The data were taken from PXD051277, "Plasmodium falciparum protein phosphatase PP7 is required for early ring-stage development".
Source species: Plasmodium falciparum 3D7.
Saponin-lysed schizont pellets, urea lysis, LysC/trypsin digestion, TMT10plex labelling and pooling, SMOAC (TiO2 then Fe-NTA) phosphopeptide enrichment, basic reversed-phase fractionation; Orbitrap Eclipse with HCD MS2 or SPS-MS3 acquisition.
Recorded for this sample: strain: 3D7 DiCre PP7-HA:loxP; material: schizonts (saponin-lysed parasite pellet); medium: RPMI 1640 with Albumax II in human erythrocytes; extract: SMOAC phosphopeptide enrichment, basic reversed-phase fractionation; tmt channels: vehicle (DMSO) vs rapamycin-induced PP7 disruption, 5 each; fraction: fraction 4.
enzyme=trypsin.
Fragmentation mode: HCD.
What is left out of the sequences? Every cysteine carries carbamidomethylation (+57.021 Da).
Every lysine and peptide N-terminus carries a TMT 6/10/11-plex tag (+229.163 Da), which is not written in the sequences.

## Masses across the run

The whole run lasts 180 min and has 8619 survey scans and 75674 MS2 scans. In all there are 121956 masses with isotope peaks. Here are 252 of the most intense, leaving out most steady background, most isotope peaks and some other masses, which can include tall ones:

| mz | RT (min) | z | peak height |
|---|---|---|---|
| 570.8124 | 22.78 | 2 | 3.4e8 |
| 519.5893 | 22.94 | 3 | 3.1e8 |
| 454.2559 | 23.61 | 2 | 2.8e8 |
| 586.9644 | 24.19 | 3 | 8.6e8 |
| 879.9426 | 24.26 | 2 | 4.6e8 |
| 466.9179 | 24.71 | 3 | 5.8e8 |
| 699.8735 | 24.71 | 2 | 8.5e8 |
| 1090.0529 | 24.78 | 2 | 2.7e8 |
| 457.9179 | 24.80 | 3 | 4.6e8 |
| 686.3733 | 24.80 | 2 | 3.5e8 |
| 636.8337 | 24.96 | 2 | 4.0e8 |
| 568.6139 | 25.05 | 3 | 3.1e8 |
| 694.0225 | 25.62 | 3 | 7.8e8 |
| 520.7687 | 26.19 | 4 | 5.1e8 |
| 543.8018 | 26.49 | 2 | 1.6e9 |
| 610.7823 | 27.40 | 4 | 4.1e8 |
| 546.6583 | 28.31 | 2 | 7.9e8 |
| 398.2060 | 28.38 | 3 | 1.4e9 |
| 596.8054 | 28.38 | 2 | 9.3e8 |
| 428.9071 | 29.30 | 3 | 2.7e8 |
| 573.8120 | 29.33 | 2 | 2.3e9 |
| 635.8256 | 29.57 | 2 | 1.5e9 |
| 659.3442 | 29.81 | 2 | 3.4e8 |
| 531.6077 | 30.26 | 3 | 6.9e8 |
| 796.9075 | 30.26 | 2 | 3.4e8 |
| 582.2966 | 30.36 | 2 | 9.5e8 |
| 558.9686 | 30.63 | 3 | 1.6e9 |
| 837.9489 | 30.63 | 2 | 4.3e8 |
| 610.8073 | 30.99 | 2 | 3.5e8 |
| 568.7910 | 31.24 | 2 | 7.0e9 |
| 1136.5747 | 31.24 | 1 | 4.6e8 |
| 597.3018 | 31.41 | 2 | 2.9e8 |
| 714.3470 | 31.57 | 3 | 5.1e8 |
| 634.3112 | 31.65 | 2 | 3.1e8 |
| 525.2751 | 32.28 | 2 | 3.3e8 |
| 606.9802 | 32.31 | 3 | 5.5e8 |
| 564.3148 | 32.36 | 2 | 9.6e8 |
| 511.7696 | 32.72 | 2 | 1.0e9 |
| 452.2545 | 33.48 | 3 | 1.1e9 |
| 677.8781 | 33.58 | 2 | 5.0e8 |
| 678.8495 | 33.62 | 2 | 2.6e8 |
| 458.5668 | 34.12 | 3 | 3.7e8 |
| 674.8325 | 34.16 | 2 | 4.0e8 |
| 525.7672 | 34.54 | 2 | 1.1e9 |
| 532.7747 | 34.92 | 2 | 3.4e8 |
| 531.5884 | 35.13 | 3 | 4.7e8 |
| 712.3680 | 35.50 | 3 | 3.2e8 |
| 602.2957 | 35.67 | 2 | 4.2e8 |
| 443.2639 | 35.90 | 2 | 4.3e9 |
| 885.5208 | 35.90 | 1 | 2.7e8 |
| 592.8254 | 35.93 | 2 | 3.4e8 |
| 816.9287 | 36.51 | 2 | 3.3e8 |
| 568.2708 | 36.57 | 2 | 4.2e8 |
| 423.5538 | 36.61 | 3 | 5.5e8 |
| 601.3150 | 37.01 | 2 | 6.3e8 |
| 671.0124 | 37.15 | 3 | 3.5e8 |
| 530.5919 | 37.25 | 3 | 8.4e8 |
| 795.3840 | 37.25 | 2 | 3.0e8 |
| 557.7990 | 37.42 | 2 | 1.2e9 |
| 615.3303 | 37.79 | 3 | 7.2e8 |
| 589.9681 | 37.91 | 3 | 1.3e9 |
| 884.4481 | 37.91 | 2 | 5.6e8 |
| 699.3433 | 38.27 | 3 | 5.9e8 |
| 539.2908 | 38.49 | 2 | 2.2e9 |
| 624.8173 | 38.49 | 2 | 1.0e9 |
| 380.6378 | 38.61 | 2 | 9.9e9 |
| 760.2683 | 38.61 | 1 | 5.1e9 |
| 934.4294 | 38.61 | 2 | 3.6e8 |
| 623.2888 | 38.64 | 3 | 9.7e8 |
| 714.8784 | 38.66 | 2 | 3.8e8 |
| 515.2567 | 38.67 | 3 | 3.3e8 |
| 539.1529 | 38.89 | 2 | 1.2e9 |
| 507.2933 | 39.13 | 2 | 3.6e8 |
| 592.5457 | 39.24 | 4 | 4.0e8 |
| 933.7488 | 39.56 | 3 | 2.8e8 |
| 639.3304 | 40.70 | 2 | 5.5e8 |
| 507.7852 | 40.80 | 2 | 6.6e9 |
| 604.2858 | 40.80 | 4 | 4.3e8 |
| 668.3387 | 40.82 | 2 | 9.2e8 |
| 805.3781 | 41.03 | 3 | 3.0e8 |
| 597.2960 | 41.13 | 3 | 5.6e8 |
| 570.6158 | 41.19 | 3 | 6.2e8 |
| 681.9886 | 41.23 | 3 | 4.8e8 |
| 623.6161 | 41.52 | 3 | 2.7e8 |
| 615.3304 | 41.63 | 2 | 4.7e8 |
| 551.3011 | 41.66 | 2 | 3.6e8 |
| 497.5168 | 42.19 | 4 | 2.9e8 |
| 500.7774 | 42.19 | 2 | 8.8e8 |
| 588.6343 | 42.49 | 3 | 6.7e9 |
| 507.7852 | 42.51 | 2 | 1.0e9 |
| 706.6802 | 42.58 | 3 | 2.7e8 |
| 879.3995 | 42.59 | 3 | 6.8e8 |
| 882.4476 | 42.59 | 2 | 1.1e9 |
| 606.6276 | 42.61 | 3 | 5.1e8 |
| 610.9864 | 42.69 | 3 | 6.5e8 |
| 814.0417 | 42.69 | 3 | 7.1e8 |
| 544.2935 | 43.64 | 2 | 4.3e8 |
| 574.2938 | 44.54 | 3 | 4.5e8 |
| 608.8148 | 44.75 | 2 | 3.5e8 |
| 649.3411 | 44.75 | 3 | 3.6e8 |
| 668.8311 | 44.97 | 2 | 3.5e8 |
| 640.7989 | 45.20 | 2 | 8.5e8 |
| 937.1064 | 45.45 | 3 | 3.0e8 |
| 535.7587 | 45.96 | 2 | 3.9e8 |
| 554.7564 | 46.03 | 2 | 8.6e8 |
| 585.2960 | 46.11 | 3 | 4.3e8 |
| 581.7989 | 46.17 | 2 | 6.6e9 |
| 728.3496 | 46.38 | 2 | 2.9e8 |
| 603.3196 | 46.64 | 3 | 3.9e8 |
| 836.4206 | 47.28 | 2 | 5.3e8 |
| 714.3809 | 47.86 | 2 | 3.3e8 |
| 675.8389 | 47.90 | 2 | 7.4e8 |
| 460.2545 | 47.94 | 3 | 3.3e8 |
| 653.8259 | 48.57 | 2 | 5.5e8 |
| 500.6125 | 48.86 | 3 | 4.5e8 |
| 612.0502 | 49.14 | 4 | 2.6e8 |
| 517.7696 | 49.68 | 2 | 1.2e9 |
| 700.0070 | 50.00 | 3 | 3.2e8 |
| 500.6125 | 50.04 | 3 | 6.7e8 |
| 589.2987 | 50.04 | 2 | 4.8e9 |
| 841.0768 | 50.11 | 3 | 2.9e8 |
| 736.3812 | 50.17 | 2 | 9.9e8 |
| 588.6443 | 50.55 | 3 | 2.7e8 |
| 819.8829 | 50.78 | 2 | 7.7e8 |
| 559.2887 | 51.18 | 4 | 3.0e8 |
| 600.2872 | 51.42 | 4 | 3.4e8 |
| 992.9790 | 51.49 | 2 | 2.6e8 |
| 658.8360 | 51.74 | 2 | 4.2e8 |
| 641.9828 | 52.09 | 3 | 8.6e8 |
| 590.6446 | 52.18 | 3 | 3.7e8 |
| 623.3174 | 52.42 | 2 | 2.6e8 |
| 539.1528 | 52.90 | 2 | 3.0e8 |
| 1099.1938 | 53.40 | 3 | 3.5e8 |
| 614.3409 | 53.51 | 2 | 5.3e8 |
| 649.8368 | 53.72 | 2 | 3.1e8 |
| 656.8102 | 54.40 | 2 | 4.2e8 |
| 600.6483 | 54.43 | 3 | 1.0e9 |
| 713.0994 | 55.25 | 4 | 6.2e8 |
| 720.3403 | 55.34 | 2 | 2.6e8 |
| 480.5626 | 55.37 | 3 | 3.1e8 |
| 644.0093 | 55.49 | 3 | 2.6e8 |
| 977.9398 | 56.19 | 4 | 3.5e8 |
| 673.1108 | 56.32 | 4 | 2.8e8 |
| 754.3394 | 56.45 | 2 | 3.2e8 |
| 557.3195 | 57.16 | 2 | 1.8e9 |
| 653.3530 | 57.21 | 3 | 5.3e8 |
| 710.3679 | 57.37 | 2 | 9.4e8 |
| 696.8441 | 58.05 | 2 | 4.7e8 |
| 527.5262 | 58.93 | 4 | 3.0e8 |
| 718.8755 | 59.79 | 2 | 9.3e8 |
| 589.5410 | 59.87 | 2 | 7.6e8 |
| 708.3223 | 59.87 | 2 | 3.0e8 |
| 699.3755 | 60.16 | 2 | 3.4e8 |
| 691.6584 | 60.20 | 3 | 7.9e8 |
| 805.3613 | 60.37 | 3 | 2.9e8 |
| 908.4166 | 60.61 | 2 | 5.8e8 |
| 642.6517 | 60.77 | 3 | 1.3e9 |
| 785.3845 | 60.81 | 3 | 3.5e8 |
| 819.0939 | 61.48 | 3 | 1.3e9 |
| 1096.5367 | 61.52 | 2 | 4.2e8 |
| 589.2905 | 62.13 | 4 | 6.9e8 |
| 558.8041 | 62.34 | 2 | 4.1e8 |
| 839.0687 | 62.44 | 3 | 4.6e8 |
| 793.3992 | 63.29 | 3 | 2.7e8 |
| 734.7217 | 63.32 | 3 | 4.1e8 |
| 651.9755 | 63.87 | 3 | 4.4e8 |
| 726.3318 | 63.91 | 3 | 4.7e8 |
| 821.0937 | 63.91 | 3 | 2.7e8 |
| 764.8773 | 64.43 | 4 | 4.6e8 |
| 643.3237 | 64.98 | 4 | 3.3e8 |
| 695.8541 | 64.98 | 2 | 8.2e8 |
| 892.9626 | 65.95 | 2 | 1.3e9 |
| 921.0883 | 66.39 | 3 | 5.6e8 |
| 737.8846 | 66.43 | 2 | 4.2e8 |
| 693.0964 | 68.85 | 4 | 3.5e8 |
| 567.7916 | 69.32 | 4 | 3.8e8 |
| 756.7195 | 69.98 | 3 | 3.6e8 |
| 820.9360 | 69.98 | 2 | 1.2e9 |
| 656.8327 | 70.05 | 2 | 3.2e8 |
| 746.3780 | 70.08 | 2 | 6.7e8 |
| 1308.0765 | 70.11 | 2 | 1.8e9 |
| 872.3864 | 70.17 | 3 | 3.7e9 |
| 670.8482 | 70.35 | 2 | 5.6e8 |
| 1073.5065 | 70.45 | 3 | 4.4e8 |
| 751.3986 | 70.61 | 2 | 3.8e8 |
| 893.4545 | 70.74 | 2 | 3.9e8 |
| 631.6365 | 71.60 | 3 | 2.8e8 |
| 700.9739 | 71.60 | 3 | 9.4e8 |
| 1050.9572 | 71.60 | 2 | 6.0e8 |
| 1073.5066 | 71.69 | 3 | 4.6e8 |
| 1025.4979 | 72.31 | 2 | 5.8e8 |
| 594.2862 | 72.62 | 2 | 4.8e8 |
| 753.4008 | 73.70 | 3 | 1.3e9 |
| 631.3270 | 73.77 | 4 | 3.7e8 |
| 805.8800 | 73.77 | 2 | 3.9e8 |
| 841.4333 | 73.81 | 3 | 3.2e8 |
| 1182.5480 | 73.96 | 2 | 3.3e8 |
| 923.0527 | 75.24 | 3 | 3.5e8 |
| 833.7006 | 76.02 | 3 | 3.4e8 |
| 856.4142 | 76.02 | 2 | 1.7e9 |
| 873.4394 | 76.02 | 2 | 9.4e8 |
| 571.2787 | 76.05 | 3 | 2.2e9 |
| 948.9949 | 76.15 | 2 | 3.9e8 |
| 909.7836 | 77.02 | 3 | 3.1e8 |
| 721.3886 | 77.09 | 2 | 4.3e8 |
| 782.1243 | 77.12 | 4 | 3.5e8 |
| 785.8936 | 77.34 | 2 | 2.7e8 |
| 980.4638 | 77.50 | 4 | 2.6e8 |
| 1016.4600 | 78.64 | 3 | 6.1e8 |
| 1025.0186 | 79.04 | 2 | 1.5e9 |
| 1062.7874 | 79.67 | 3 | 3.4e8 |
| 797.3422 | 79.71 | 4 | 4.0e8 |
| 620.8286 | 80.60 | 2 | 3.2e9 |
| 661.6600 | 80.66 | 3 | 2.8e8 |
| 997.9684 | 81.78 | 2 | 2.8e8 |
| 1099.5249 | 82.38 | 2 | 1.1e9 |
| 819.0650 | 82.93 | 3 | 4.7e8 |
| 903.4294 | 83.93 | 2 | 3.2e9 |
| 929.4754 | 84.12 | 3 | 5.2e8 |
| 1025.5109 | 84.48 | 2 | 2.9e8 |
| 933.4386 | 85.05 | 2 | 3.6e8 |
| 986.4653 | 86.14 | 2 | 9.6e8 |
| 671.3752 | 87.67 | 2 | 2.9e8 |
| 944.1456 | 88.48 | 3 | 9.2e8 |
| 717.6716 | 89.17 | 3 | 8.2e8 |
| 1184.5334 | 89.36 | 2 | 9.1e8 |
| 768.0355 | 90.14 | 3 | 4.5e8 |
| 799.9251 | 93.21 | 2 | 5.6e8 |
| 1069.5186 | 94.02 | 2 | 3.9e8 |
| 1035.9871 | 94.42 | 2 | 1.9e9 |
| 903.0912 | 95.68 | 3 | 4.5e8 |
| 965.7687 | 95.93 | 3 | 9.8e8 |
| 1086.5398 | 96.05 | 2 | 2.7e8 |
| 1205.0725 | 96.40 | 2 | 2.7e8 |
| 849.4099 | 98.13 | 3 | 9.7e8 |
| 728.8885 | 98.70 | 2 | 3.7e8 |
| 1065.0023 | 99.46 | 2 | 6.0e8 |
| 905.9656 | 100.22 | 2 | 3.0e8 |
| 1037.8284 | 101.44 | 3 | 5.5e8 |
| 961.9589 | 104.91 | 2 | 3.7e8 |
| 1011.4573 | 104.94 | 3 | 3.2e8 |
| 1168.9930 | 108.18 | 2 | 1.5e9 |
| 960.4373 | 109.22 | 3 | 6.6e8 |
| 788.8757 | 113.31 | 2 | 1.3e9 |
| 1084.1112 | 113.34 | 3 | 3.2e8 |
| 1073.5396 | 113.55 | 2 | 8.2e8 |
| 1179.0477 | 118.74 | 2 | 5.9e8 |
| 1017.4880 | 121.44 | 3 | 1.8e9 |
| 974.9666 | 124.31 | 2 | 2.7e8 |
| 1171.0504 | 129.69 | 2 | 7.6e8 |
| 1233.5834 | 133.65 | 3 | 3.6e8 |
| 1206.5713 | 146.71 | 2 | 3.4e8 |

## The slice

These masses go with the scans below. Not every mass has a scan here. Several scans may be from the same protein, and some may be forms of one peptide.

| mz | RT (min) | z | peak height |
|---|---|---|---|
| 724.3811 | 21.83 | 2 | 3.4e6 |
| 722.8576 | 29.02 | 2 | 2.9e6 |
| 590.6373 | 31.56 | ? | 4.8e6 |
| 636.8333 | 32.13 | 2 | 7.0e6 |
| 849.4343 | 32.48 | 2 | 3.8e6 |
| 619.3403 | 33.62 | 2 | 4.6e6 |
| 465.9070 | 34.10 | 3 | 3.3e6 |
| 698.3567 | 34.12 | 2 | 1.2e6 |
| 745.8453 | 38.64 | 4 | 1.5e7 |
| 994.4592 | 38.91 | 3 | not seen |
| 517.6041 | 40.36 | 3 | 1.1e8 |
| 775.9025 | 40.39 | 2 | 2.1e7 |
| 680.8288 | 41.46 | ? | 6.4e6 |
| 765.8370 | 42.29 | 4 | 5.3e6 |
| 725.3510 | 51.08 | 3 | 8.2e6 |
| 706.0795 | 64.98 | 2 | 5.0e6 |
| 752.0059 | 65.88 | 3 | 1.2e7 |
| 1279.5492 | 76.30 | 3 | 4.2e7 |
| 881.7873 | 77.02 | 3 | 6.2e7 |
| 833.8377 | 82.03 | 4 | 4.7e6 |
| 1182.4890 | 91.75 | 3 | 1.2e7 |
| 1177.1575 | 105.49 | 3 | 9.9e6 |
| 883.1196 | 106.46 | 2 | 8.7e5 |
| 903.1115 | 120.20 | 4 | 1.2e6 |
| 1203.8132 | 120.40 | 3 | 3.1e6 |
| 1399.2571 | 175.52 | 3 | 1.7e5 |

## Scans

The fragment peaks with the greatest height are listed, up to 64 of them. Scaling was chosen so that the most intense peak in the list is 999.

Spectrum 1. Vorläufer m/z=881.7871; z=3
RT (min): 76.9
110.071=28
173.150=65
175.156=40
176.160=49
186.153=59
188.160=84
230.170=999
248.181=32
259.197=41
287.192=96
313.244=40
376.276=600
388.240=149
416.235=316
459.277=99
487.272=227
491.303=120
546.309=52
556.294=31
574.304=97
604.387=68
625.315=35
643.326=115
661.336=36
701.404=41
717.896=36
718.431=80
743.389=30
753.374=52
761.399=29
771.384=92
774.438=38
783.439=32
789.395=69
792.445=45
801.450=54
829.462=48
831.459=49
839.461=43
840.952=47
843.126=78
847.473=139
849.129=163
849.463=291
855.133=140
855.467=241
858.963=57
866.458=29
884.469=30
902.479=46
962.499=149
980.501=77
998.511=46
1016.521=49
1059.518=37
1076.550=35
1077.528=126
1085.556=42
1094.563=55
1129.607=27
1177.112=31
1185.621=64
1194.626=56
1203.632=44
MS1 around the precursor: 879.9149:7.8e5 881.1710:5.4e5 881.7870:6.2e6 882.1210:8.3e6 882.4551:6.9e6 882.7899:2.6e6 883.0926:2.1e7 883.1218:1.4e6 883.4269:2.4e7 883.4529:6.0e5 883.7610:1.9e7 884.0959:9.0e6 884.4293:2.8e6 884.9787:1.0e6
Putative peptide: GEASS(ph)QLNLKDDENLDK (0.80); alternatively GEAS(ph)SQLNLKDDENLDK (0.20)
From: DnaJ protein, putative (PF3D7_0919100, Q8I2W2)
Peaks accounted for (best match):
  230.170 cleaved tag
  259.197 a1
  287.192 b1
  376.276 y1
  388.240 a2
  416.235 b2
  459.277 a3
  487.272 b3
  491.303 y2
  546.309 a4
  556.294 b4-H2O
  574.304 b4
  604.387 y3
  643.326 b5-H3PO4
  701.404 y4-NH3
  717.896 y8^2+
  718.431 y4
  771.384 b6-H3PO4
  774.438 y9^2+
  792.445 b11-H3PO4^2+
  829.462 y5-H2O
  831.459 y10^2+
  847.473 y5
  849.129 precursor-H3PO4^3+
  849.463 precursor-H3PO4^3+ isotope
  884.469 b7-H3PO4
  962.499 y6
  998.511 b8-H3PO4
  1059.518 y7-H2O
  1077.528 y7
  1085.556 b16-H3PO4^2+

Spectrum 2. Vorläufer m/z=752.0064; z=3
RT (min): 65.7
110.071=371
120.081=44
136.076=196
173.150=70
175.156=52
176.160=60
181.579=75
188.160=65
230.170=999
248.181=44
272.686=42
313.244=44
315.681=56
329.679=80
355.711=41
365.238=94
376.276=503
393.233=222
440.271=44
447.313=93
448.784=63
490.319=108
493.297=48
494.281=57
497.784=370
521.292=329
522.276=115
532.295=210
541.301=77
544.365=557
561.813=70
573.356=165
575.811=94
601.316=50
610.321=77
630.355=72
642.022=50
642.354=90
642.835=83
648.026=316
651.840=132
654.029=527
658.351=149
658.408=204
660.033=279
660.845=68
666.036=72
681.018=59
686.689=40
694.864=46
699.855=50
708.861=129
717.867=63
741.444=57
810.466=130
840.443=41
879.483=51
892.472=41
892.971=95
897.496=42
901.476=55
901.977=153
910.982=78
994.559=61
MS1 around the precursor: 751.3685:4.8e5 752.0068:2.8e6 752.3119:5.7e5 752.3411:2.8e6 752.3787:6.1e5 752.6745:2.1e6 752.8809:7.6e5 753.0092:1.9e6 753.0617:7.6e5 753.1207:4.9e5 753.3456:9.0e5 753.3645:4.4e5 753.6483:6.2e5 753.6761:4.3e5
Putative peptide: YEKDS(ph)SS(ph)T(ph)NPAK (0.65); alternatively YEKDSS(ph)S(ph)T(ph)NPAK (0.20); alternatively YEKDS(ph)S(ph)ST(ph)NPAK (0.10)
From: Adenylyl cyclase beta (PF3D7_0802600, C0H4R1)
Peaks accounted for (best match):
  136.076 immonium Y
  230.170 cleaved tag
  272.686 y3^2+
  365.238 a1
  376.276 y1
  393.233 b1
  440.271 b3^2+
  447.313 y2
  494.281 a2
  497.784 b4^2+
  522.276 b2
  532.295 b5-H3PO4^2+
  544.365 y3
  575.811 b6-H3PO4^2+
  658.408 y4
  741.444 y5-H3PO4
  994.559 b4

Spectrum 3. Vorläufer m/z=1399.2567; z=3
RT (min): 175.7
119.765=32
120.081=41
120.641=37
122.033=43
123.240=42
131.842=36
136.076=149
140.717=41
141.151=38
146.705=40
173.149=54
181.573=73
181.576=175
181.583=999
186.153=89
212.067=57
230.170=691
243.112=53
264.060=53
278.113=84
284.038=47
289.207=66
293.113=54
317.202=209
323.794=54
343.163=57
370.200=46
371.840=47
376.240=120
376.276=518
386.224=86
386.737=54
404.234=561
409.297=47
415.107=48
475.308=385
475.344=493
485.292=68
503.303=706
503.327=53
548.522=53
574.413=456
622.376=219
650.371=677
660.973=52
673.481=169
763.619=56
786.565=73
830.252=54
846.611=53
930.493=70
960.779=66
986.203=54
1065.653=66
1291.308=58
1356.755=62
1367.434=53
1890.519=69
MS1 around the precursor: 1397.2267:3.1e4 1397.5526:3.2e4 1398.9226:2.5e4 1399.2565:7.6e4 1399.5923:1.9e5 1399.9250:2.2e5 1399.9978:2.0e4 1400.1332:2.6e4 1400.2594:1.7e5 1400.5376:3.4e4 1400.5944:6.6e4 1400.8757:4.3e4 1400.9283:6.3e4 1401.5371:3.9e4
Putative peptide: SSVFPS(ph)NS(ph)TTS(ph)CNDNSNNDDINYEYDLVVVK (0.10); alternatively SSVFPS(ph)NS(ph)TTSCNDNS(ph)NNDDINYEYDLVVVK (0.05); alternatively SSVFPS(ph)NS(ph)T(ph)TSCNDNSNNDDINYEYDLVVVK (0.05); alternatively SSVFPS(ph)NS(ph)TT(ph)SCNDNSNNDDINYEYDLVVVK (0.05)
From: Adenylyl cyclase beta (PF3D7_0802600, C0H4R1), if the peptide is right
Peaks accounted for (best match):
  120.081 immonium F
  136.076 immonium Y
  230.170 cleaved tag
  278.113 NY internal
  289.207 a1
  293.113 YE internal
  317.202 b1
  343.163 DIN internal
  376.240 a2
  376.276 y1
  386.224 b2-H2O
  404.234 b2
  475.308 a3
  475.344 y2
  485.292 b3-H2O
  503.303 b3
  574.413 y3
  622.376 a4
  650.371 b4
  673.481 y4
  786.565 y5
  930.493 b7-H3PO4
  1356.755 y9

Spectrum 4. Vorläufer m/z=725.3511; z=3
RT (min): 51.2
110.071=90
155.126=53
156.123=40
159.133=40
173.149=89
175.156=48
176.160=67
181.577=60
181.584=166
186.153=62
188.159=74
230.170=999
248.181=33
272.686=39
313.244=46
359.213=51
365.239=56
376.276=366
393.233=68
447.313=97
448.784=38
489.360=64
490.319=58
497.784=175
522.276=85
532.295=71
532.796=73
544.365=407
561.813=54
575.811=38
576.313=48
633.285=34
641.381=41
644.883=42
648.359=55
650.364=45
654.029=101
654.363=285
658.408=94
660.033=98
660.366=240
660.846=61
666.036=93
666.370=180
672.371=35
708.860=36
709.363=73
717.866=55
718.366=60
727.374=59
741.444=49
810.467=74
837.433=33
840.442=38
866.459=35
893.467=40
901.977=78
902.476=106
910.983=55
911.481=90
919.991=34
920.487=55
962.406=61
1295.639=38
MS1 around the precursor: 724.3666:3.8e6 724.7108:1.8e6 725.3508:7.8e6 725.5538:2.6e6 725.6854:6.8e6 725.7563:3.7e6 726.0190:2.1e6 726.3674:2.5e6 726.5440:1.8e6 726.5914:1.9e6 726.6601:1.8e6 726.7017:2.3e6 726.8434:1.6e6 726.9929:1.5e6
Putative peptide: YEKDS(ph)SST(ph)NPAK (0.55); alternatively YEKDS(ph)SS(ph)TNPAK (0.30)
From: Adenylyl cyclase beta (PF3D7_0802600, C0H4R1)
Peaks accounted for (best match):
  230.170 cleaved tag
  272.686 y3^2+
  365.239 a1
  376.276 y1
  393.233 b1
  447.313 y2
  497.784 b4^2+
  522.276 b2
  532.295 b5-H3PO4^2+
  532.796 b5-H3PO4^2+ isotope
  544.365 y3
  575.811 b6-H3PO4^2+
  576.313 b6-H3PO4^2+ isotope
  641.381 y4-NH3
  658.408 y4
  741.444 y5-H3PO4

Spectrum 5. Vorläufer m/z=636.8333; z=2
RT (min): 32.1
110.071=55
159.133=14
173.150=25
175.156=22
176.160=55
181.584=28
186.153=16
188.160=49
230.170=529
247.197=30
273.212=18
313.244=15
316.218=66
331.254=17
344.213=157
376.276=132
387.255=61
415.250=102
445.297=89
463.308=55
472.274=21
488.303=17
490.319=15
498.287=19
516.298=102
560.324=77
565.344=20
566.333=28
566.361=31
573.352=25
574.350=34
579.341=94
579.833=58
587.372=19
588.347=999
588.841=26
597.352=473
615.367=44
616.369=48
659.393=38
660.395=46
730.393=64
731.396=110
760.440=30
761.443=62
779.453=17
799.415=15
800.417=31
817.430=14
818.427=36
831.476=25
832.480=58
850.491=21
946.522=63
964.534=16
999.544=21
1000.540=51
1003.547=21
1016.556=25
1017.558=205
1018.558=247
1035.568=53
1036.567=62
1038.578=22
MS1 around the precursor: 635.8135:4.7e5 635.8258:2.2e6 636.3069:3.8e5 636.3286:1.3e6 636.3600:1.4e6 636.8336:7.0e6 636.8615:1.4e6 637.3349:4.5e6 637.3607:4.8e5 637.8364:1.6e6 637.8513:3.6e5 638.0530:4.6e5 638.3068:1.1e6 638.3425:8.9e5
Putative peptide: NATVDS(ph)K (0.99)
From: DnaJ protein, putative (PF3D7_0919100, Q8I2W2)
Peaks accounted for:
  230.170 cleaved tag
  316.218 a1
  344.213 b1
  376.276 y1
  387.255 a2
  415.250 b2
  445.297 y2-H3PO4
  488.303 a3
  498.287 b3-H2O
  516.298 b3
  560.324 y3-H3PO4
  587.372 a4
  597.352 b4-H2O
  615.367 b4
  659.393 y4-H3PO4
  730.393 b5
  760.440 y5-H3PO4
  799.415 b6-H3PO4
  831.476 y6-H3PO4

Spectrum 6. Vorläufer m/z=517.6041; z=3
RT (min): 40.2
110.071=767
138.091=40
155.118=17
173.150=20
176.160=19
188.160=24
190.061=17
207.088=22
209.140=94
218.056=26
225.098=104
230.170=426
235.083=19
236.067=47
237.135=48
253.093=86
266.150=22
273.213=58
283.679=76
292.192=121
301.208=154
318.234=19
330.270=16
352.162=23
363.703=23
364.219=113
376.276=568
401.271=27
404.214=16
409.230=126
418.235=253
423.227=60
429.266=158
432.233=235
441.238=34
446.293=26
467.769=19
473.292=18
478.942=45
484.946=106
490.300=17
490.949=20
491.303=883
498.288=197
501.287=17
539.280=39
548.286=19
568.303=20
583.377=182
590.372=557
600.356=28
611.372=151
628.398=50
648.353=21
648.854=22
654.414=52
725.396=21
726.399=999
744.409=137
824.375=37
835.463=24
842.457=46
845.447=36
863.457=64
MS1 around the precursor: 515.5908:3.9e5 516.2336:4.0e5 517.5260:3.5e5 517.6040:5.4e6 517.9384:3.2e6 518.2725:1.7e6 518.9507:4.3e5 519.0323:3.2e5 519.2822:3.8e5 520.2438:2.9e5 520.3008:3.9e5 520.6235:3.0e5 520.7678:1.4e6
Putative peptide: AQS(ph)IDHVDK (0.99)
From: Adenylyl cyclase beta (PF3D7_0802600, C0H4R1)
Peaks accounted for:
  110.071 immonium H
  209.140 HV-CO internal
  225.098 DH-CO internal
  230.170 cleaved tag
  237.135 HV internal
  253.093 DH internal
  273.213 a1
  301.208 b1
  352.162 DHV internal
  364.219 y4^2+
  376.276 y1
  401.271 a2
  429.266 b2
  432.233 b6-H3PO4^2+
  473.292 y2-H2O
  484.946 precursor-H3PO4^3+
  491.303 y2
  498.288 b3-H3PO4
  539.280 b8-H3PO4^2+
  590.372 y3
  611.372 b4-H3PO4
  726.399 b5-H3PO4
  824.375 b5
  842.457 y5
  863.457 b6-H3PO4

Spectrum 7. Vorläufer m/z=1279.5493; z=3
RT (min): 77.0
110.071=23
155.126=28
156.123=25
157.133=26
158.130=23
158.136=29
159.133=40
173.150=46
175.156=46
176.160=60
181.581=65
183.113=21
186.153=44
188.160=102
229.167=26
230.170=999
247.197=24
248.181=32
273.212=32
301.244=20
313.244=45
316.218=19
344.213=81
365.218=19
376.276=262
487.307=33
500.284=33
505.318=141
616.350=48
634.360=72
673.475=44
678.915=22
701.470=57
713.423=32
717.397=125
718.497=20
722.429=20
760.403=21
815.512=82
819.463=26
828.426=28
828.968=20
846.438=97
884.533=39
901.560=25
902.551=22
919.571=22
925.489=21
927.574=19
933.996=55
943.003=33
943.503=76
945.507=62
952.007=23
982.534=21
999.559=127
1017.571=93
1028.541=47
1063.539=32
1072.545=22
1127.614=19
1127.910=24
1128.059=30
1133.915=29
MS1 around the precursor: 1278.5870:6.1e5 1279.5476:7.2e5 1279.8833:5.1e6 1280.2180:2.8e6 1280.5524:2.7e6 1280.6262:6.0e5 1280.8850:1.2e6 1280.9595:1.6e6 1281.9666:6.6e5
Putative peptide: unassigned

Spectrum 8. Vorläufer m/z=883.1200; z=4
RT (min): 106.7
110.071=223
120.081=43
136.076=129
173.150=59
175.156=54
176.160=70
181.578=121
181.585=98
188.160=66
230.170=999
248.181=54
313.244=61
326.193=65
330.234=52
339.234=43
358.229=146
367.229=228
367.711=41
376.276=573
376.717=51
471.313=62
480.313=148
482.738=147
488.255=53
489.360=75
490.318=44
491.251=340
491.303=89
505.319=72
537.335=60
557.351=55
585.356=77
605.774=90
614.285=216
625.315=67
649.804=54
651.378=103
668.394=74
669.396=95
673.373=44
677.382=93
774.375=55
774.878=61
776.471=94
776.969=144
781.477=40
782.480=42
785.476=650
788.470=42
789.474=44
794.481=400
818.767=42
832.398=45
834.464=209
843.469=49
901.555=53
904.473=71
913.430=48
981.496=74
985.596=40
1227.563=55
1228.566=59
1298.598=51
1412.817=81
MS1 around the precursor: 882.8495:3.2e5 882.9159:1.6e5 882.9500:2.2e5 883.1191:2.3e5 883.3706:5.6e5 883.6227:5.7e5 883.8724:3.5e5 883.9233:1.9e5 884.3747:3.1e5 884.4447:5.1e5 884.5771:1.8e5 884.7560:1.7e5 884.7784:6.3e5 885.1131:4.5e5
Putative peptide: HIGNTNDMDAIYNGPS(ph)DVS(ph)HGS(ph)TWDK (0.30); alternatively HIGNTNDMDAIYNGPS(ph)DVS(ph)HGST(ph)WDK (0.15); alternatively HIGNTNDMDAIY(ph)NGPSDVS(ph)HGS(ph)TWDK (0.15); alternatively HIGNTNDMDAIY(ph)NGPSDVS(ph)HGST(ph)WDK (0.10)
From: Adenylyl cyclase beta (PF3D7_0802600, C0H4R1), if the peptide is right
Peaks accounted for (best match):
  110.071 immonium H
  136.076 immonium Y
  230.170 cleaved tag
  326.193 b4^2+
  339.234 a1
  367.229 b1
  367.711 b5-H2O^2+
  376.276 y1
  376.717 b5^2+
  480.313 b2
  482.738 b7-NH3^2+
  491.251 b7^2+
  491.303 y2
  537.335 b3
  605.774 b9-NH3^2+
  614.285 b9^2+
  649.804 b10^2+
  651.378 b4
  677.382 y3
  904.473 y6-H3PO4
  913.430 b15-NH3^2+
  981.496 b7
  1227.563 b9
  1228.566 b9 isotope
  1298.598 b10

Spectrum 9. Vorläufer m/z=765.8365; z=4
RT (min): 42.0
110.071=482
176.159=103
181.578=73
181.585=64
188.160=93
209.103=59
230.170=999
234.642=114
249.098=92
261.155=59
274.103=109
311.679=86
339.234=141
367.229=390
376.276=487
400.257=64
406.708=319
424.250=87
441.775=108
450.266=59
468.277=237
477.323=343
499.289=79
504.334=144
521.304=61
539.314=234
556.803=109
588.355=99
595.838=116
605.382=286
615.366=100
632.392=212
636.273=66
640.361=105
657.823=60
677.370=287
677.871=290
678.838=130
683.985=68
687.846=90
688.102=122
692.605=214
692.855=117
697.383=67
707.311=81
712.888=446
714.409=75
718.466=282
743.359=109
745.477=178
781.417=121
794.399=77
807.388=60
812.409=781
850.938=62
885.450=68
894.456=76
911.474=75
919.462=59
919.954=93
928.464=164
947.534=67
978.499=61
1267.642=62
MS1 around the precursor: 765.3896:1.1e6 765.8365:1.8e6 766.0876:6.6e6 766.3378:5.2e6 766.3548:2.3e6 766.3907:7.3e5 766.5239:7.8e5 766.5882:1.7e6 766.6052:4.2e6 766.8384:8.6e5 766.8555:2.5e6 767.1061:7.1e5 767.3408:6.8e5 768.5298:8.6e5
Putative peptide: HTATGDVS(ph)S(ph)S(ph)SHAYSRNDIQTK (0.25); alternatively HTATGDVSS(ph)S(ph)S(ph)HAYSRNDIQTK (0.25); alternatively HTATGDVS(ph)S(ph)SS(ph)HAYSRNDIQTK (0.25); alternatively HTATGDVS(ph)SS(ph)S(ph)HAYSRNDIQTK (0.20)
From: Adenylyl cyclase beta (PF3D7_0802600, C0H4R1)
Peaks accounted for (best match):
  110.071 immonium H
  209.103 HA internal
  230.170 cleaved tag
  234.642 b2^2+
  261.155 b3-H2O^2+
  274.103 TGD internal
  311.679 b4-H2O^2+
  339.234 a1
  367.229 b1
  376.276 y1
  406.708 b6^2+
  450.266 b2-H2O
  468.277 b2
  477.323 y2
  521.304 b3-H2O
  539.314 b3
  588.355 y3-NH3
  595.838 y8^2+
  605.382 y3
  640.361 b4
  677.370 y9^2+
  677.871 y9^2+ isotope
  697.383 b5
  712.888 y10^2+
  718.466 y4
  781.417 y11^2+
  794.399 b6-H2O
  812.409 b6
  911.474 b7
  947.534 y6

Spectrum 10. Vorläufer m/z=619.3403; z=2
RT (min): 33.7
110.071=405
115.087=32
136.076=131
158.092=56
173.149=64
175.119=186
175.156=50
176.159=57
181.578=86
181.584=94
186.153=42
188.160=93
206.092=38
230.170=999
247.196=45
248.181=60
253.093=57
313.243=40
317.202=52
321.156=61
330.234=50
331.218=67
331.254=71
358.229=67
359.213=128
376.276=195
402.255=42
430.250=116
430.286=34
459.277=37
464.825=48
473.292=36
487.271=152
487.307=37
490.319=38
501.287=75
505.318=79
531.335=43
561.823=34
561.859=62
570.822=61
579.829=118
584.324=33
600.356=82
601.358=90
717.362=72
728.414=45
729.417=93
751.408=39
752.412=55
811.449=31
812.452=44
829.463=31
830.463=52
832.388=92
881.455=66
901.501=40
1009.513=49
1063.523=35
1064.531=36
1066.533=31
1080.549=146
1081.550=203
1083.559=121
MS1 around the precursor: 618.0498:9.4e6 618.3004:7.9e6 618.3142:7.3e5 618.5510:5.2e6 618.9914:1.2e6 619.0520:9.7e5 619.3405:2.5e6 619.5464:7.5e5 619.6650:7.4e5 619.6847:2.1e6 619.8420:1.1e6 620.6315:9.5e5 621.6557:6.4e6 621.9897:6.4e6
Putative peptide: QEIQTAYR (0.99)
From: DnaJ protein, putative (PF3D7_0919100, Q8I2W2)
Peaks accounted for:
  136.076 immonium Y
  158.092 y1-NH3
  175.119 y1
  230.170 cleaved tag
  321.156 y2-NH3
  330.234 a1
  358.229 b1
  459.277 a2
  487.271 b2
  600.356 b3
  728.414 b4
  751.408 y6
  811.449 b5-H2O
  829.463 b5

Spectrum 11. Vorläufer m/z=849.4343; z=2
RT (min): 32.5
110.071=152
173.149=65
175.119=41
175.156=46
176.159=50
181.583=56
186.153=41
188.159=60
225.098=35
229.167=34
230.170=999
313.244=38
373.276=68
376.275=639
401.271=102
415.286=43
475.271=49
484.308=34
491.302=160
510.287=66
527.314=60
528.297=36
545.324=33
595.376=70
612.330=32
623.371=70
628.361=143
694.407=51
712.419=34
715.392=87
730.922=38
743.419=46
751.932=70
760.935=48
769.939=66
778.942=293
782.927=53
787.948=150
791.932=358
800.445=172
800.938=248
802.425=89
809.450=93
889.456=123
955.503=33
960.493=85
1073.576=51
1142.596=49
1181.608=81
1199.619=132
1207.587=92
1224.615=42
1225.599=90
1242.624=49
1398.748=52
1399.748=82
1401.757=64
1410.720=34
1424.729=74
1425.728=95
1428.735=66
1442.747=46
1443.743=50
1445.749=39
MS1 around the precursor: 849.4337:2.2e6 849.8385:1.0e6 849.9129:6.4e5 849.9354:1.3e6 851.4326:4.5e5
Putative peptide: unknown

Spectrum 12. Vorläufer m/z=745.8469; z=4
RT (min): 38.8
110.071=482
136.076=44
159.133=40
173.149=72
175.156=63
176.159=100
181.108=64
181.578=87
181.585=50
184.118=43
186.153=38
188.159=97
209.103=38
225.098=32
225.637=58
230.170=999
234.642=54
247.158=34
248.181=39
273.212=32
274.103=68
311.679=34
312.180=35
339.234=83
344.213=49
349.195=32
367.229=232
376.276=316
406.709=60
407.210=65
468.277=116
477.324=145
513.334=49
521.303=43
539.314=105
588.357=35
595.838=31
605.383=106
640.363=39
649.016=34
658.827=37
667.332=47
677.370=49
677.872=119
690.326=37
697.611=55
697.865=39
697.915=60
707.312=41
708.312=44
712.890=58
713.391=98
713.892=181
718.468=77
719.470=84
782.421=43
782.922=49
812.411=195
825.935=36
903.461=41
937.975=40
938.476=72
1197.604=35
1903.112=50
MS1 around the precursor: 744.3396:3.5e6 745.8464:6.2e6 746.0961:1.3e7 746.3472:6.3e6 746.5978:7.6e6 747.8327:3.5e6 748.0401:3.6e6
Putative peptide: HTATGDVSSS(ph)S(ph)HAYSRNDIQTK (0.20); alternatively HTATGDVSS(ph)S(ph)SHAYSRNDIQTK (0.15); alternatively HTATGDVS(ph)SS(ph)SHAYSRNDIQTK (0.15); alternatively HTATGDVS(ph)SSS(ph)HAYSRNDIQTK (0.15)
From: Adenylyl cyclase beta (PF3D7_0802600, C0H4R1), if the peptide is right
Peaks accounted for (best match):
  110.071 immonium H
  136.076 immonium Y
  181.108 HA-CO internal
  184.118 b1^2+
  209.103 HA internal
  225.637 b2-H2O^2+
  230.170 cleaved tag
  234.642 b2^2+
  274.103 TGD internal
  311.679 b4-H2O^2+
  339.234 a1
  349.195 b5^2+
  367.229 b1
  376.276 y1
  406.709 b6^2+
  468.277 b2
  477.324 y2
  521.303 b3-H2O
  539.314 b3
  588.357 y3-NH3
  595.838 y8^2+
  605.383 y3
  640.363 b4
  677.370 y9^2+
  712.890 y10^2+
  713.391 y10^2+ isotope
  718.468 y4
  812.411 b6

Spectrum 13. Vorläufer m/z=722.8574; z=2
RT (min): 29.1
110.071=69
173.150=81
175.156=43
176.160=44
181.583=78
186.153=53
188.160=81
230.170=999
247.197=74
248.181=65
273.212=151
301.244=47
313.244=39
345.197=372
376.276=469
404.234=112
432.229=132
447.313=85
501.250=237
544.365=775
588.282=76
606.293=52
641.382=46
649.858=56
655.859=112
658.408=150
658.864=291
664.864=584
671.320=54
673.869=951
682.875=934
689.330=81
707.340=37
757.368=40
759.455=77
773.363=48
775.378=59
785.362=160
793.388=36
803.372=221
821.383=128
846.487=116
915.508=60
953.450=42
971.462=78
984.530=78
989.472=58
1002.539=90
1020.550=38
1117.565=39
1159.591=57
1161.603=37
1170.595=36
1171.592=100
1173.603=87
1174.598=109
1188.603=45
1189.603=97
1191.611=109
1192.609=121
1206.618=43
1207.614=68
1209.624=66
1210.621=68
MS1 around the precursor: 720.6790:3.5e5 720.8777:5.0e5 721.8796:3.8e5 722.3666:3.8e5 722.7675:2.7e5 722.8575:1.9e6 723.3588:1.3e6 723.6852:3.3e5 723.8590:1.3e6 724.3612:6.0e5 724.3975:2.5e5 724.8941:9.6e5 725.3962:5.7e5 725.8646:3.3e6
Putative peptide: DSS(ph)STNPAK (0.95)
From: Adenylyl cyclase beta (PF3D7_0802600, C0H4R1)
Peaks accounted for:
  230.170 cleaved tag
  345.197 b1
  376.276 y1
  404.234 a2
  432.229 b2
  447.313 y2
  501.250 b3-H3PO4
  544.365 y3
  588.282 b4-H3PO4
  641.382 y4-NH3
  658.408 y4
  673.869 precursor-H3PO4^2+
  689.330 b5-H3PO4
  759.455 y5
  803.372 b6-H3PO4
  846.487 y6
  915.508 y7-H3PO4
  971.462 b8-H3PO4
  1002.539 y8-H3PO4

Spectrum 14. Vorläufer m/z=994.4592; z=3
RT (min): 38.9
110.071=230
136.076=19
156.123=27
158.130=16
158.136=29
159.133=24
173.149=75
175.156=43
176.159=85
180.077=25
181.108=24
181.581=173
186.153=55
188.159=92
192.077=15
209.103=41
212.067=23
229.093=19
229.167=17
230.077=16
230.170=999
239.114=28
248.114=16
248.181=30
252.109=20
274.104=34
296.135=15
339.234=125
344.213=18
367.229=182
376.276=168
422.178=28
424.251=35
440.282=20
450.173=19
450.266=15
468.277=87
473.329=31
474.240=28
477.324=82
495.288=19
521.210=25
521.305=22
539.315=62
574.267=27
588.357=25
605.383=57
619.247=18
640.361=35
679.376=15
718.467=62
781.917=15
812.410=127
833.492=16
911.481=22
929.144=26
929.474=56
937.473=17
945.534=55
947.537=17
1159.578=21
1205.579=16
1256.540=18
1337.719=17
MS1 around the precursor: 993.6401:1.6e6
Putative peptide: HTATGDVS(ph)SSSHAY(ph)SRNDIQTK via the M+1 peak (0.10); alternatively HTATGDVS(ph)S(ph)SSHAYSRNDIQTK via the M+1 peak (0.10); alternatively HTATGDVSSSSHAY(ph)S(ph)RNDIQTK via the M+1 peak (0.10); alternatively HTATGDVS(ph)SSS(ph)HAYSRNDIQTK via the M+1 peak (0.10)
From: Adenylyl cyclase beta (PF3D7_0802600, C0H4R1), if the peptide is right
Peaks accounted for (best match):
  110.071 immonium H
  136.076 immonium Y
  230.170 cleaved tag
  274.104 TGD internal
  296.135 SHA internal
  339.234 a1
  367.229 b1
  376.276 y1
  440.282 a2
  450.266 b2-H2O
  468.277 b2
  477.324 y2
  521.305 b3-H2O
  539.315 b3
  588.357 y3-NH3
  605.383 y3
  640.361 b4
  679.376 b5-H2O
  718.467 y4
  812.410 b6
  833.492 y5
  911.481 b7
  947.537 y6

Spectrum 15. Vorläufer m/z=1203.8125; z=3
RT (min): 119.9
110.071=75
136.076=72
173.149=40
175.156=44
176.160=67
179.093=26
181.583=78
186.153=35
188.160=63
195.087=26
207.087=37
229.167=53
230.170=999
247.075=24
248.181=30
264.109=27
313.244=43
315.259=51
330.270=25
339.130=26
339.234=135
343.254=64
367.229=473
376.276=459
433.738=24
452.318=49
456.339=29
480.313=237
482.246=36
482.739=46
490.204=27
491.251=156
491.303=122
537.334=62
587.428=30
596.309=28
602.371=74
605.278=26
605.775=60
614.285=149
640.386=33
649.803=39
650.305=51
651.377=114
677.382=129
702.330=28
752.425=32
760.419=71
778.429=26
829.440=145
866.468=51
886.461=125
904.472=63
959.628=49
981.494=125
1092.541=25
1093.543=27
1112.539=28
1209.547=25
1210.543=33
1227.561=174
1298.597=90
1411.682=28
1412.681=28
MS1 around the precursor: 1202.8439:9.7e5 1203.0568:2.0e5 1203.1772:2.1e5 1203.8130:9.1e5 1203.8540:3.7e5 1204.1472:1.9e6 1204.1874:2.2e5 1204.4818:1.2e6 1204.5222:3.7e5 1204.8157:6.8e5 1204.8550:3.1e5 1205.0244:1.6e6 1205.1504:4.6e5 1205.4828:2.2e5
Putative peptide: HIGNTNDMDAIY(ph)NGPS(ph)DVS(ph)HGS(ph)TWDK (0.75); alternatively HIGNTNDMDAIY(ph)NGPS(ph)DVS(ph)HGST(ph)WDK (0.20)
From: Adenylyl cyclase beta (PF3D7_0802600, C0H4R1)
Peaks accounted for (best match):
  110.071 immonium H
  136.076 immonium Y
  195.087 HG internal
  230.170 cleaved tag
  247.075 DM internal
  339.234 a1
  367.229 b1
  376.276 y1
  433.738 b6^2+
  452.318 a2
  480.313 b2
  482.246 b7-H2O^2+
  482.739 b7-NH3^2+
  491.251 b7^2+
  491.303 y2
  537.334 b3
  605.278 b9-H2O^2+
  605.775 b9-NH3^2+
  614.285 b9^2+
  649.803 b10^2+
  650.305 b10^2+ isotope
  651.377 b4
  677.382 y3
  752.425 b5
  760.419 y4-H2O
  778.429 y4
  866.468 b6
  904.472 y6-H3PO4
  981.494 b7
  1112.539 b8
  1209.547 b9-H2O
  1210.543 b9-NH3
  1227.561 b9
  1298.597 b10
  1411.682 b11
  1412.681 b11 isotope

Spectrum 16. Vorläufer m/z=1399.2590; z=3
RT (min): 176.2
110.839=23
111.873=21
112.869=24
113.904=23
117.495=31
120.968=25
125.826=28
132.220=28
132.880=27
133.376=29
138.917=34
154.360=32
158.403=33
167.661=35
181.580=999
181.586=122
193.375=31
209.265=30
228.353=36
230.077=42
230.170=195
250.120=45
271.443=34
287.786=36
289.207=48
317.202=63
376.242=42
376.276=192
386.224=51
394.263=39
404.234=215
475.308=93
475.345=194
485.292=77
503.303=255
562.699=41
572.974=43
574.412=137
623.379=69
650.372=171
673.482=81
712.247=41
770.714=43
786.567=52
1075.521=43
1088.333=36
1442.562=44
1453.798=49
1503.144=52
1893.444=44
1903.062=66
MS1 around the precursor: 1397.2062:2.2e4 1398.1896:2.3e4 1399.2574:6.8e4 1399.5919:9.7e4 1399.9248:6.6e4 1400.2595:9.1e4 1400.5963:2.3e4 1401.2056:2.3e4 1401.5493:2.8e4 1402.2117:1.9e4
Putative peptide: unidentified

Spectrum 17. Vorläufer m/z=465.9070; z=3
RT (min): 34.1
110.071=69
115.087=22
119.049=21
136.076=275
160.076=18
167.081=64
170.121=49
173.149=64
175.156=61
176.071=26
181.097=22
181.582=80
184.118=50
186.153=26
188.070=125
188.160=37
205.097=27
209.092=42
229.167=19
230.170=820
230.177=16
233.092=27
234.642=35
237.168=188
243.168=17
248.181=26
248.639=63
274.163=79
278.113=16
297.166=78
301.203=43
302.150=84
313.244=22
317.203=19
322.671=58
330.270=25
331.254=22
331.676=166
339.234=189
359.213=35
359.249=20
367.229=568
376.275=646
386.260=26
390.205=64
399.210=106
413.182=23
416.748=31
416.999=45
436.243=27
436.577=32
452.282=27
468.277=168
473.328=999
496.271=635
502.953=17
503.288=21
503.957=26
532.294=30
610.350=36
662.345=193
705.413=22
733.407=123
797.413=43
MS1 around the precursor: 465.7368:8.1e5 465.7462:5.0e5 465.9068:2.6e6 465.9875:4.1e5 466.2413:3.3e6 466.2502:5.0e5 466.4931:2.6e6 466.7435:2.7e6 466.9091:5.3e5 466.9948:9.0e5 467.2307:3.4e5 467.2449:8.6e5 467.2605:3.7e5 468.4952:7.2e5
Putative peptide: HEPS(ph)YPK (0.98)
From: Adenylyl cyclase beta (PF3D7_0802600, C0H4R1)
Peaks accounted for:
  110.071 immonium H
  136.076 immonium Y
  184.118 b1^2+
  230.170 cleaved tag
  237.168 y2^2+
  248.639 b2^2+
  297.166 b3^2+
  331.676 b4-H3PO4^2+
  339.234 a1
  359.249 y1-NH3
  367.229 b1
  376.275 y1
  468.277 a2
  473.328 y2
  496.271 b2
  662.345 b4-H3PO4
  705.413 y4-H3PO4

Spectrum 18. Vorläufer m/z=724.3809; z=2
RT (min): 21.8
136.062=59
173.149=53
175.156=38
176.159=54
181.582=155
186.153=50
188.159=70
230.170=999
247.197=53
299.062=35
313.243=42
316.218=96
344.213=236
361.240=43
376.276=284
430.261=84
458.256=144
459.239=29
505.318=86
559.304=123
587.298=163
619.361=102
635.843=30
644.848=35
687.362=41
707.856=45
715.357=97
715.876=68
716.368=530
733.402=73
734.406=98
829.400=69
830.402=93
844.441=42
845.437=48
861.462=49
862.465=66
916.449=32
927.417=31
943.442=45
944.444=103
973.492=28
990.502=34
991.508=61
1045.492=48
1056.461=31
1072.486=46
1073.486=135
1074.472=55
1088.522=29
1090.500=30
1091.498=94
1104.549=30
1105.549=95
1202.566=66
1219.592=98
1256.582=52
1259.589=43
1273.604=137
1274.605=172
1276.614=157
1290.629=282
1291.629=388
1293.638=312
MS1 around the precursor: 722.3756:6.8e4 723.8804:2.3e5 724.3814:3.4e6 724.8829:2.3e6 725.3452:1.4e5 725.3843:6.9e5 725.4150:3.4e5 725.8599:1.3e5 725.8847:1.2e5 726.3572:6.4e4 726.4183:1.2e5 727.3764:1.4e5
Putative peptide: NNEQNNEK (0.99)
From: Adenylyl cyclase beta (PF3D7_0802600, C0H4R1)
Peaks accounted for:
  230.170 cleaved tag
  316.218 a1
  344.213 b1
  376.276 y1
  430.261 a2
  458.256 b2
  505.318 y2
  559.304 a3
  587.298 b3
  619.361 y3
  687.362 a4
  715.357 b4
  733.402 y4
  829.400 b5
  844.441 y5-NH3
  861.462 y5
  943.442 b6
  990.502 y6
  1072.486 b7
  1104.549 y7

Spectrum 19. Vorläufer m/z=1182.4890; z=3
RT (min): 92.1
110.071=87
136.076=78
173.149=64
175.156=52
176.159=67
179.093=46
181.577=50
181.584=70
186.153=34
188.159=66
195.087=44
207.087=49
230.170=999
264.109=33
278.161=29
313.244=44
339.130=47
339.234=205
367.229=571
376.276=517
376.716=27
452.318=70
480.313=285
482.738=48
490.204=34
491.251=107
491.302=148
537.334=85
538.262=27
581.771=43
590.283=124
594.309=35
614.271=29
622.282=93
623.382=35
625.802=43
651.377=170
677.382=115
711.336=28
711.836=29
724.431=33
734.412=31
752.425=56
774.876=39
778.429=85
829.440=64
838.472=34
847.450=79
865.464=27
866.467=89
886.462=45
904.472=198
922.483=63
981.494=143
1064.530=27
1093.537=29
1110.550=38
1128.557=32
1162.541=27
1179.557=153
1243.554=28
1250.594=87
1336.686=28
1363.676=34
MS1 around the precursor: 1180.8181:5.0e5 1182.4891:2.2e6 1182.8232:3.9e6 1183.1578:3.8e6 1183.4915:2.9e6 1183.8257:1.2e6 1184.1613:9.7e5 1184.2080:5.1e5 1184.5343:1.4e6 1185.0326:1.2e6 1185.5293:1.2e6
Putative peptide: HIGNTNDM(ox)DAIY(ph)NGPS(ph)DVS(ph)HGSTWDK (0.65); alternatively HIGNTNDM(ox)DAIY(ph)NGPS(ph)DVSHGS(ph)TWDK (0.25)
From: Adenylyl cyclase beta (PF3D7_0802600, C0H4R1)
Peaks accounted for (best match):
  110.071 immonium H
  136.076 immonium Y
  195.087 HG internal
  230.170 cleaved tag
  339.234 a1
  367.229 b1
  376.276 y1
  376.716 b5^2+
  452.318 a2
  480.313 b2
  482.738 b7-NH3^2+
  491.251 b7^2+
  491.302 y2
  537.334 b3
  622.282 b9^2+
  623.382 a4
  651.377 b4
  677.382 y3
  724.431 a5
  734.412 b5-H2O
  752.425 b5
  778.429 y4
  838.472 a6
  847.450 y5-H2O
  865.464 y5
  866.467 b6
  904.472 y6-H2O
  922.483 y6
  981.494 b7
  1064.530 b8-CH4SO
  1128.557 y8-H3PO4
  1179.557 b9-CH4SO
  1243.554 b9
  1250.594 b10-CH4SO
  1363.676 b11-CH4SO

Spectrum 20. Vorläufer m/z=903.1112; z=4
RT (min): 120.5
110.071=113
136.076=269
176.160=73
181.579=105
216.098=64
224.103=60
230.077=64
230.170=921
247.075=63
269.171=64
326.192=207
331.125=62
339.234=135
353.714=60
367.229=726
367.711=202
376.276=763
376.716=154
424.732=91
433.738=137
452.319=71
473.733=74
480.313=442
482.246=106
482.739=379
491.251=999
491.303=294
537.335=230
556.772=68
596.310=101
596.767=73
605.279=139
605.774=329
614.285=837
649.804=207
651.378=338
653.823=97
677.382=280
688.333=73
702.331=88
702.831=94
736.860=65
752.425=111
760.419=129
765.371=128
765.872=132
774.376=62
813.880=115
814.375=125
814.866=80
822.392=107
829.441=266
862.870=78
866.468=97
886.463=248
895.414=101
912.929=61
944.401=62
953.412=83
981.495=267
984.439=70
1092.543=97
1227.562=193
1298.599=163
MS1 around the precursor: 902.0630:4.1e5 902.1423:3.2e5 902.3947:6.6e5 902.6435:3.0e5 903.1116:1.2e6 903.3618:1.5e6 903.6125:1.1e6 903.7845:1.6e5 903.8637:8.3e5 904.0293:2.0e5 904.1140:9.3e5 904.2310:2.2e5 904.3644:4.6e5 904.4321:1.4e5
Putative peptide: HIGNTNDMDAIYNGPS(ph)DVS(ph)HGS(ph)T(ph)WDK (0.55); alternatively HIGNTNDMDAIY(ph)NGPSDVS(ph)HGS(ph)T(ph)WDK (0.25); alternatively HIGNTNDMDAIY(ph)NGPS(ph)DVSHGS(ph)T(ph)WDK (0.15)
From: Adenylyl cyclase beta (PF3D7_0802600, C0H4R1)
Peaks accounted for (best match):
  110.071 immonium H
  136.076 immonium Y
  216.098 NT internal
  230.077 ND internal
  230.170 cleaved tag
  247.075 DM internal
  269.171 b3^2+
  326.192 b4^2+
  331.125 TND internal
  339.234 a1
  367.229 b1
  367.711 b5-H2O^2+
  376.276 y1
  376.716 b5^2+
  424.732 b6-H2O^2+
  433.738 b6^2+
  452.319 a2
  480.313 b2
  482.246 b7-H2O^2+
  482.739 b7-NH3^2+
  491.251 b7^2+
  491.303 y2
  537.335 b3
  556.772 b8^2+
  605.279 b9-H2O^2+
  605.774 b9-NH3^2+
  614.285 b9^2+
  649.804 b10^2+
  651.378 b4
  677.382 y3
  752.425 b5
  760.419 y4-H3PO4
  866.468 b6
  912.929 b15-H2O^2+
  981.495 b7
  984.439 y6-H3PO4
  1227.562 b9
  1298.599 b10

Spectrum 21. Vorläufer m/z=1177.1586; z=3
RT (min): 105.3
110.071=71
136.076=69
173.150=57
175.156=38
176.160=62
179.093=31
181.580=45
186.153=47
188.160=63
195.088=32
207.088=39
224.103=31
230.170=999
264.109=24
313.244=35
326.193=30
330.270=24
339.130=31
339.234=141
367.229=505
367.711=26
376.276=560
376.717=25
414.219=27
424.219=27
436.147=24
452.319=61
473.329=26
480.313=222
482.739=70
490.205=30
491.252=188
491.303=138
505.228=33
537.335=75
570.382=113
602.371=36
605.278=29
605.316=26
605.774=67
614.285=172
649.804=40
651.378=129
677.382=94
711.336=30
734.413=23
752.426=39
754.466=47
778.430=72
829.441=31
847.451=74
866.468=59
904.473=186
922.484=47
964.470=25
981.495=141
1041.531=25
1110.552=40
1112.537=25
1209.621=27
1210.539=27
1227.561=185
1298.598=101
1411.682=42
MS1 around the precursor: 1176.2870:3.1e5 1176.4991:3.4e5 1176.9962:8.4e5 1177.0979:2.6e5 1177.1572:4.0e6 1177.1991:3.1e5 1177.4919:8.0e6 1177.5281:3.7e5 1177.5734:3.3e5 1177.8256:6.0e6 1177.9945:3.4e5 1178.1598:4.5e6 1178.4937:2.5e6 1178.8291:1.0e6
Putative peptide: HIGNTNDMDAIYNGPS(ph)DVS(ph)HGS(ph)TWDK (0.45); alternatively HIGNTNDMDAIY(ph)NGPS(ph)DVSHGS(ph)TWDK (0.30); alternatively HIGNTNDMDAIY(ph)NGPSDVS(ph)HGS(ph)TWDK (0.20)
From: Adenylyl cyclase beta (PF3D7_0802600, C0H4R1)
Peaks accounted for (best match):
  110.071 immonium H
  136.076 immonium Y
  195.088 HG internal
  230.170 cleaved tag
  326.193 b4^2+
  339.234 a1
  367.229 b1
  367.711 b5-H2O^2+
  376.276 y1
  376.717 b5^2+
  452.319 a2
  480.313 b2
  482.739 b7-NH3^2+
  491.252 b7^2+
  491.303 y2
  537.335 b3
  605.278 b9-H2O^2+
  605.774 b9-NH3^2+
  614.285 b9^2+
  649.804 b10^2+
  651.378 b4
  677.382 y3
  734.413 b5-H2O
  752.426 b5
  778.430 y4
  847.451 y5-H3PO4
  866.468 b6
  904.473 y6-H3PO4
  964.470 b7-NH3
  981.495 b7
  1041.531 y7-H3PO4
  1112.537 b8
  1210.539 b9-NH3
  1227.561 b9
  1298.598 b10
  1411.682 b11

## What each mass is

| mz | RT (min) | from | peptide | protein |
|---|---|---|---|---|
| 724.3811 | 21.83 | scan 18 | NNEQNNEK | Adenylyl cyclase beta (C0H4R1) |
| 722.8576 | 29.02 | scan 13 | DSS(ph)STNPAK | Adenylyl cyclase beta (C0H4R1) |
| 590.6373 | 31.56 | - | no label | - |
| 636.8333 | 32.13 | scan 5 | NATVDS(ph)K | DnaJ protein, putative (Q8I2W2) |
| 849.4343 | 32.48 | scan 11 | no label | - |
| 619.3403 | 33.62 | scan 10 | QEIQTAYR | DnaJ protein, putative (Q8I2W2) |
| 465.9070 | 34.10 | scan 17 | HEPS(ph)YPK | Adenylyl cyclase beta (C0H4R1) |
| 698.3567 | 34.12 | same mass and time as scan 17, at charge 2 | HEPS(ph)YPK | Adenylyl cyclase beta (C0H4R1) |
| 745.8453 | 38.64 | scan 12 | HTATGDVSSS(ph)S(ph)HAYSRNDIQTK (only a guess) | Adenylyl cyclase beta (C0H4R1), if the peptide is right |
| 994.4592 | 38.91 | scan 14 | HTATGDVS(ph)SSSHAY(ph)SRNDIQTK via the M+1 peak (only a guess) | Adenylyl cyclase beta (C0H4R1), if the peptide is right |
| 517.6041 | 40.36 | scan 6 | AQS(ph)IDHVDK | Adenylyl cyclase beta (C0H4R1) |
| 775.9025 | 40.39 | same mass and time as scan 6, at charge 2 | AQS(ph)IDHVDK | Adenylyl cyclase beta (C0H4R1) |
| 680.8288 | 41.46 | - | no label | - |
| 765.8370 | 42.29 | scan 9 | HTATGDVS(ph)S(ph)S(ph)SHAYSRNDIQTK (site uncertain) | Adenylyl cyclase beta (C0H4R1) |
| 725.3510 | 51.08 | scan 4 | YEKDS(ph)SST(ph)NPAK (site uncertain) | Adenylyl cyclase beta (C0H4R1) |
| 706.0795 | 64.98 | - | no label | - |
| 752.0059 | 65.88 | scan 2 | YEKDS(ph)SS(ph)T(ph)NPAK (site uncertain) | Adenylyl cyclase beta (C0H4R1) |
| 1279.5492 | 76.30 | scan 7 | no label | - |
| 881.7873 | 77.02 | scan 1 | GEASS(ph)QLNLKDDENLDK (site uncertain) | DnaJ protein, putative (Q8I2W2) |
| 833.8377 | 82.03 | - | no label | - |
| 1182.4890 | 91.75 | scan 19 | HIGNTNDM(ox)DAIY(ph)NGPS(ph)DVS(ph)HGSTWDK (site uncertain) | Adenylyl cyclase beta (C0H4R1) |
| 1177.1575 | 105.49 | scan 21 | HIGNTNDMDAIYNGPS(ph)DVS(ph)HGS(ph)TWDK (site uncertain) | Adenylyl cyclase beta (C0H4R1) |
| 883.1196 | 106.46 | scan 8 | HIGNTNDMDAIYNGPS(ph)DVS(ph)HGS(ph)TWDK (only a guess) | Adenylyl cyclase beta (C0H4R1), if the peptide is right |
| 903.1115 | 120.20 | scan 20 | HIGNTNDMDAIYNGPS(ph)DVS(ph)HGS(ph)T(ph)WDK (site uncertain) | Adenylyl cyclase beta (C0H4R1) |
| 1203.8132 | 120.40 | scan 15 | HIGNTNDMDAIY(ph)NGPS(ph)DVS(ph)HGS(ph)TWDK (site uncertain) | Adenylyl cyclase beta (C0H4R1) |
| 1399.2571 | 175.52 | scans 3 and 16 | SSVFPS(ph)NS(ph)TTS(ph)CNDNSNNDDINYEYDLVVVK (only a guess) | Adenylyl cyclase beta (C0H4R1), if the peptide is right |

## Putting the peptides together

- Scans 1, 5 and 10: 3 peptides of DnaJ protein, putative (PF3D7_0919100, Q8I2W2). These scans cover residues 67-74, 275-291 and 301-307 of its 370 residues.
- Scans 2, 4, 6, 9, 13, 15, 17, 18, 19, 20 and 21: 7 peptides of Adenylyl cyclase beta (PF3D7_0802600, C0H4R1). These scans cover residues 1255-1280, 1379-1407, 1570-1578, 1958-1965 and 2026-2037 of its 2279 residues. Scans 3, 8, 12 and 14 may belong here too.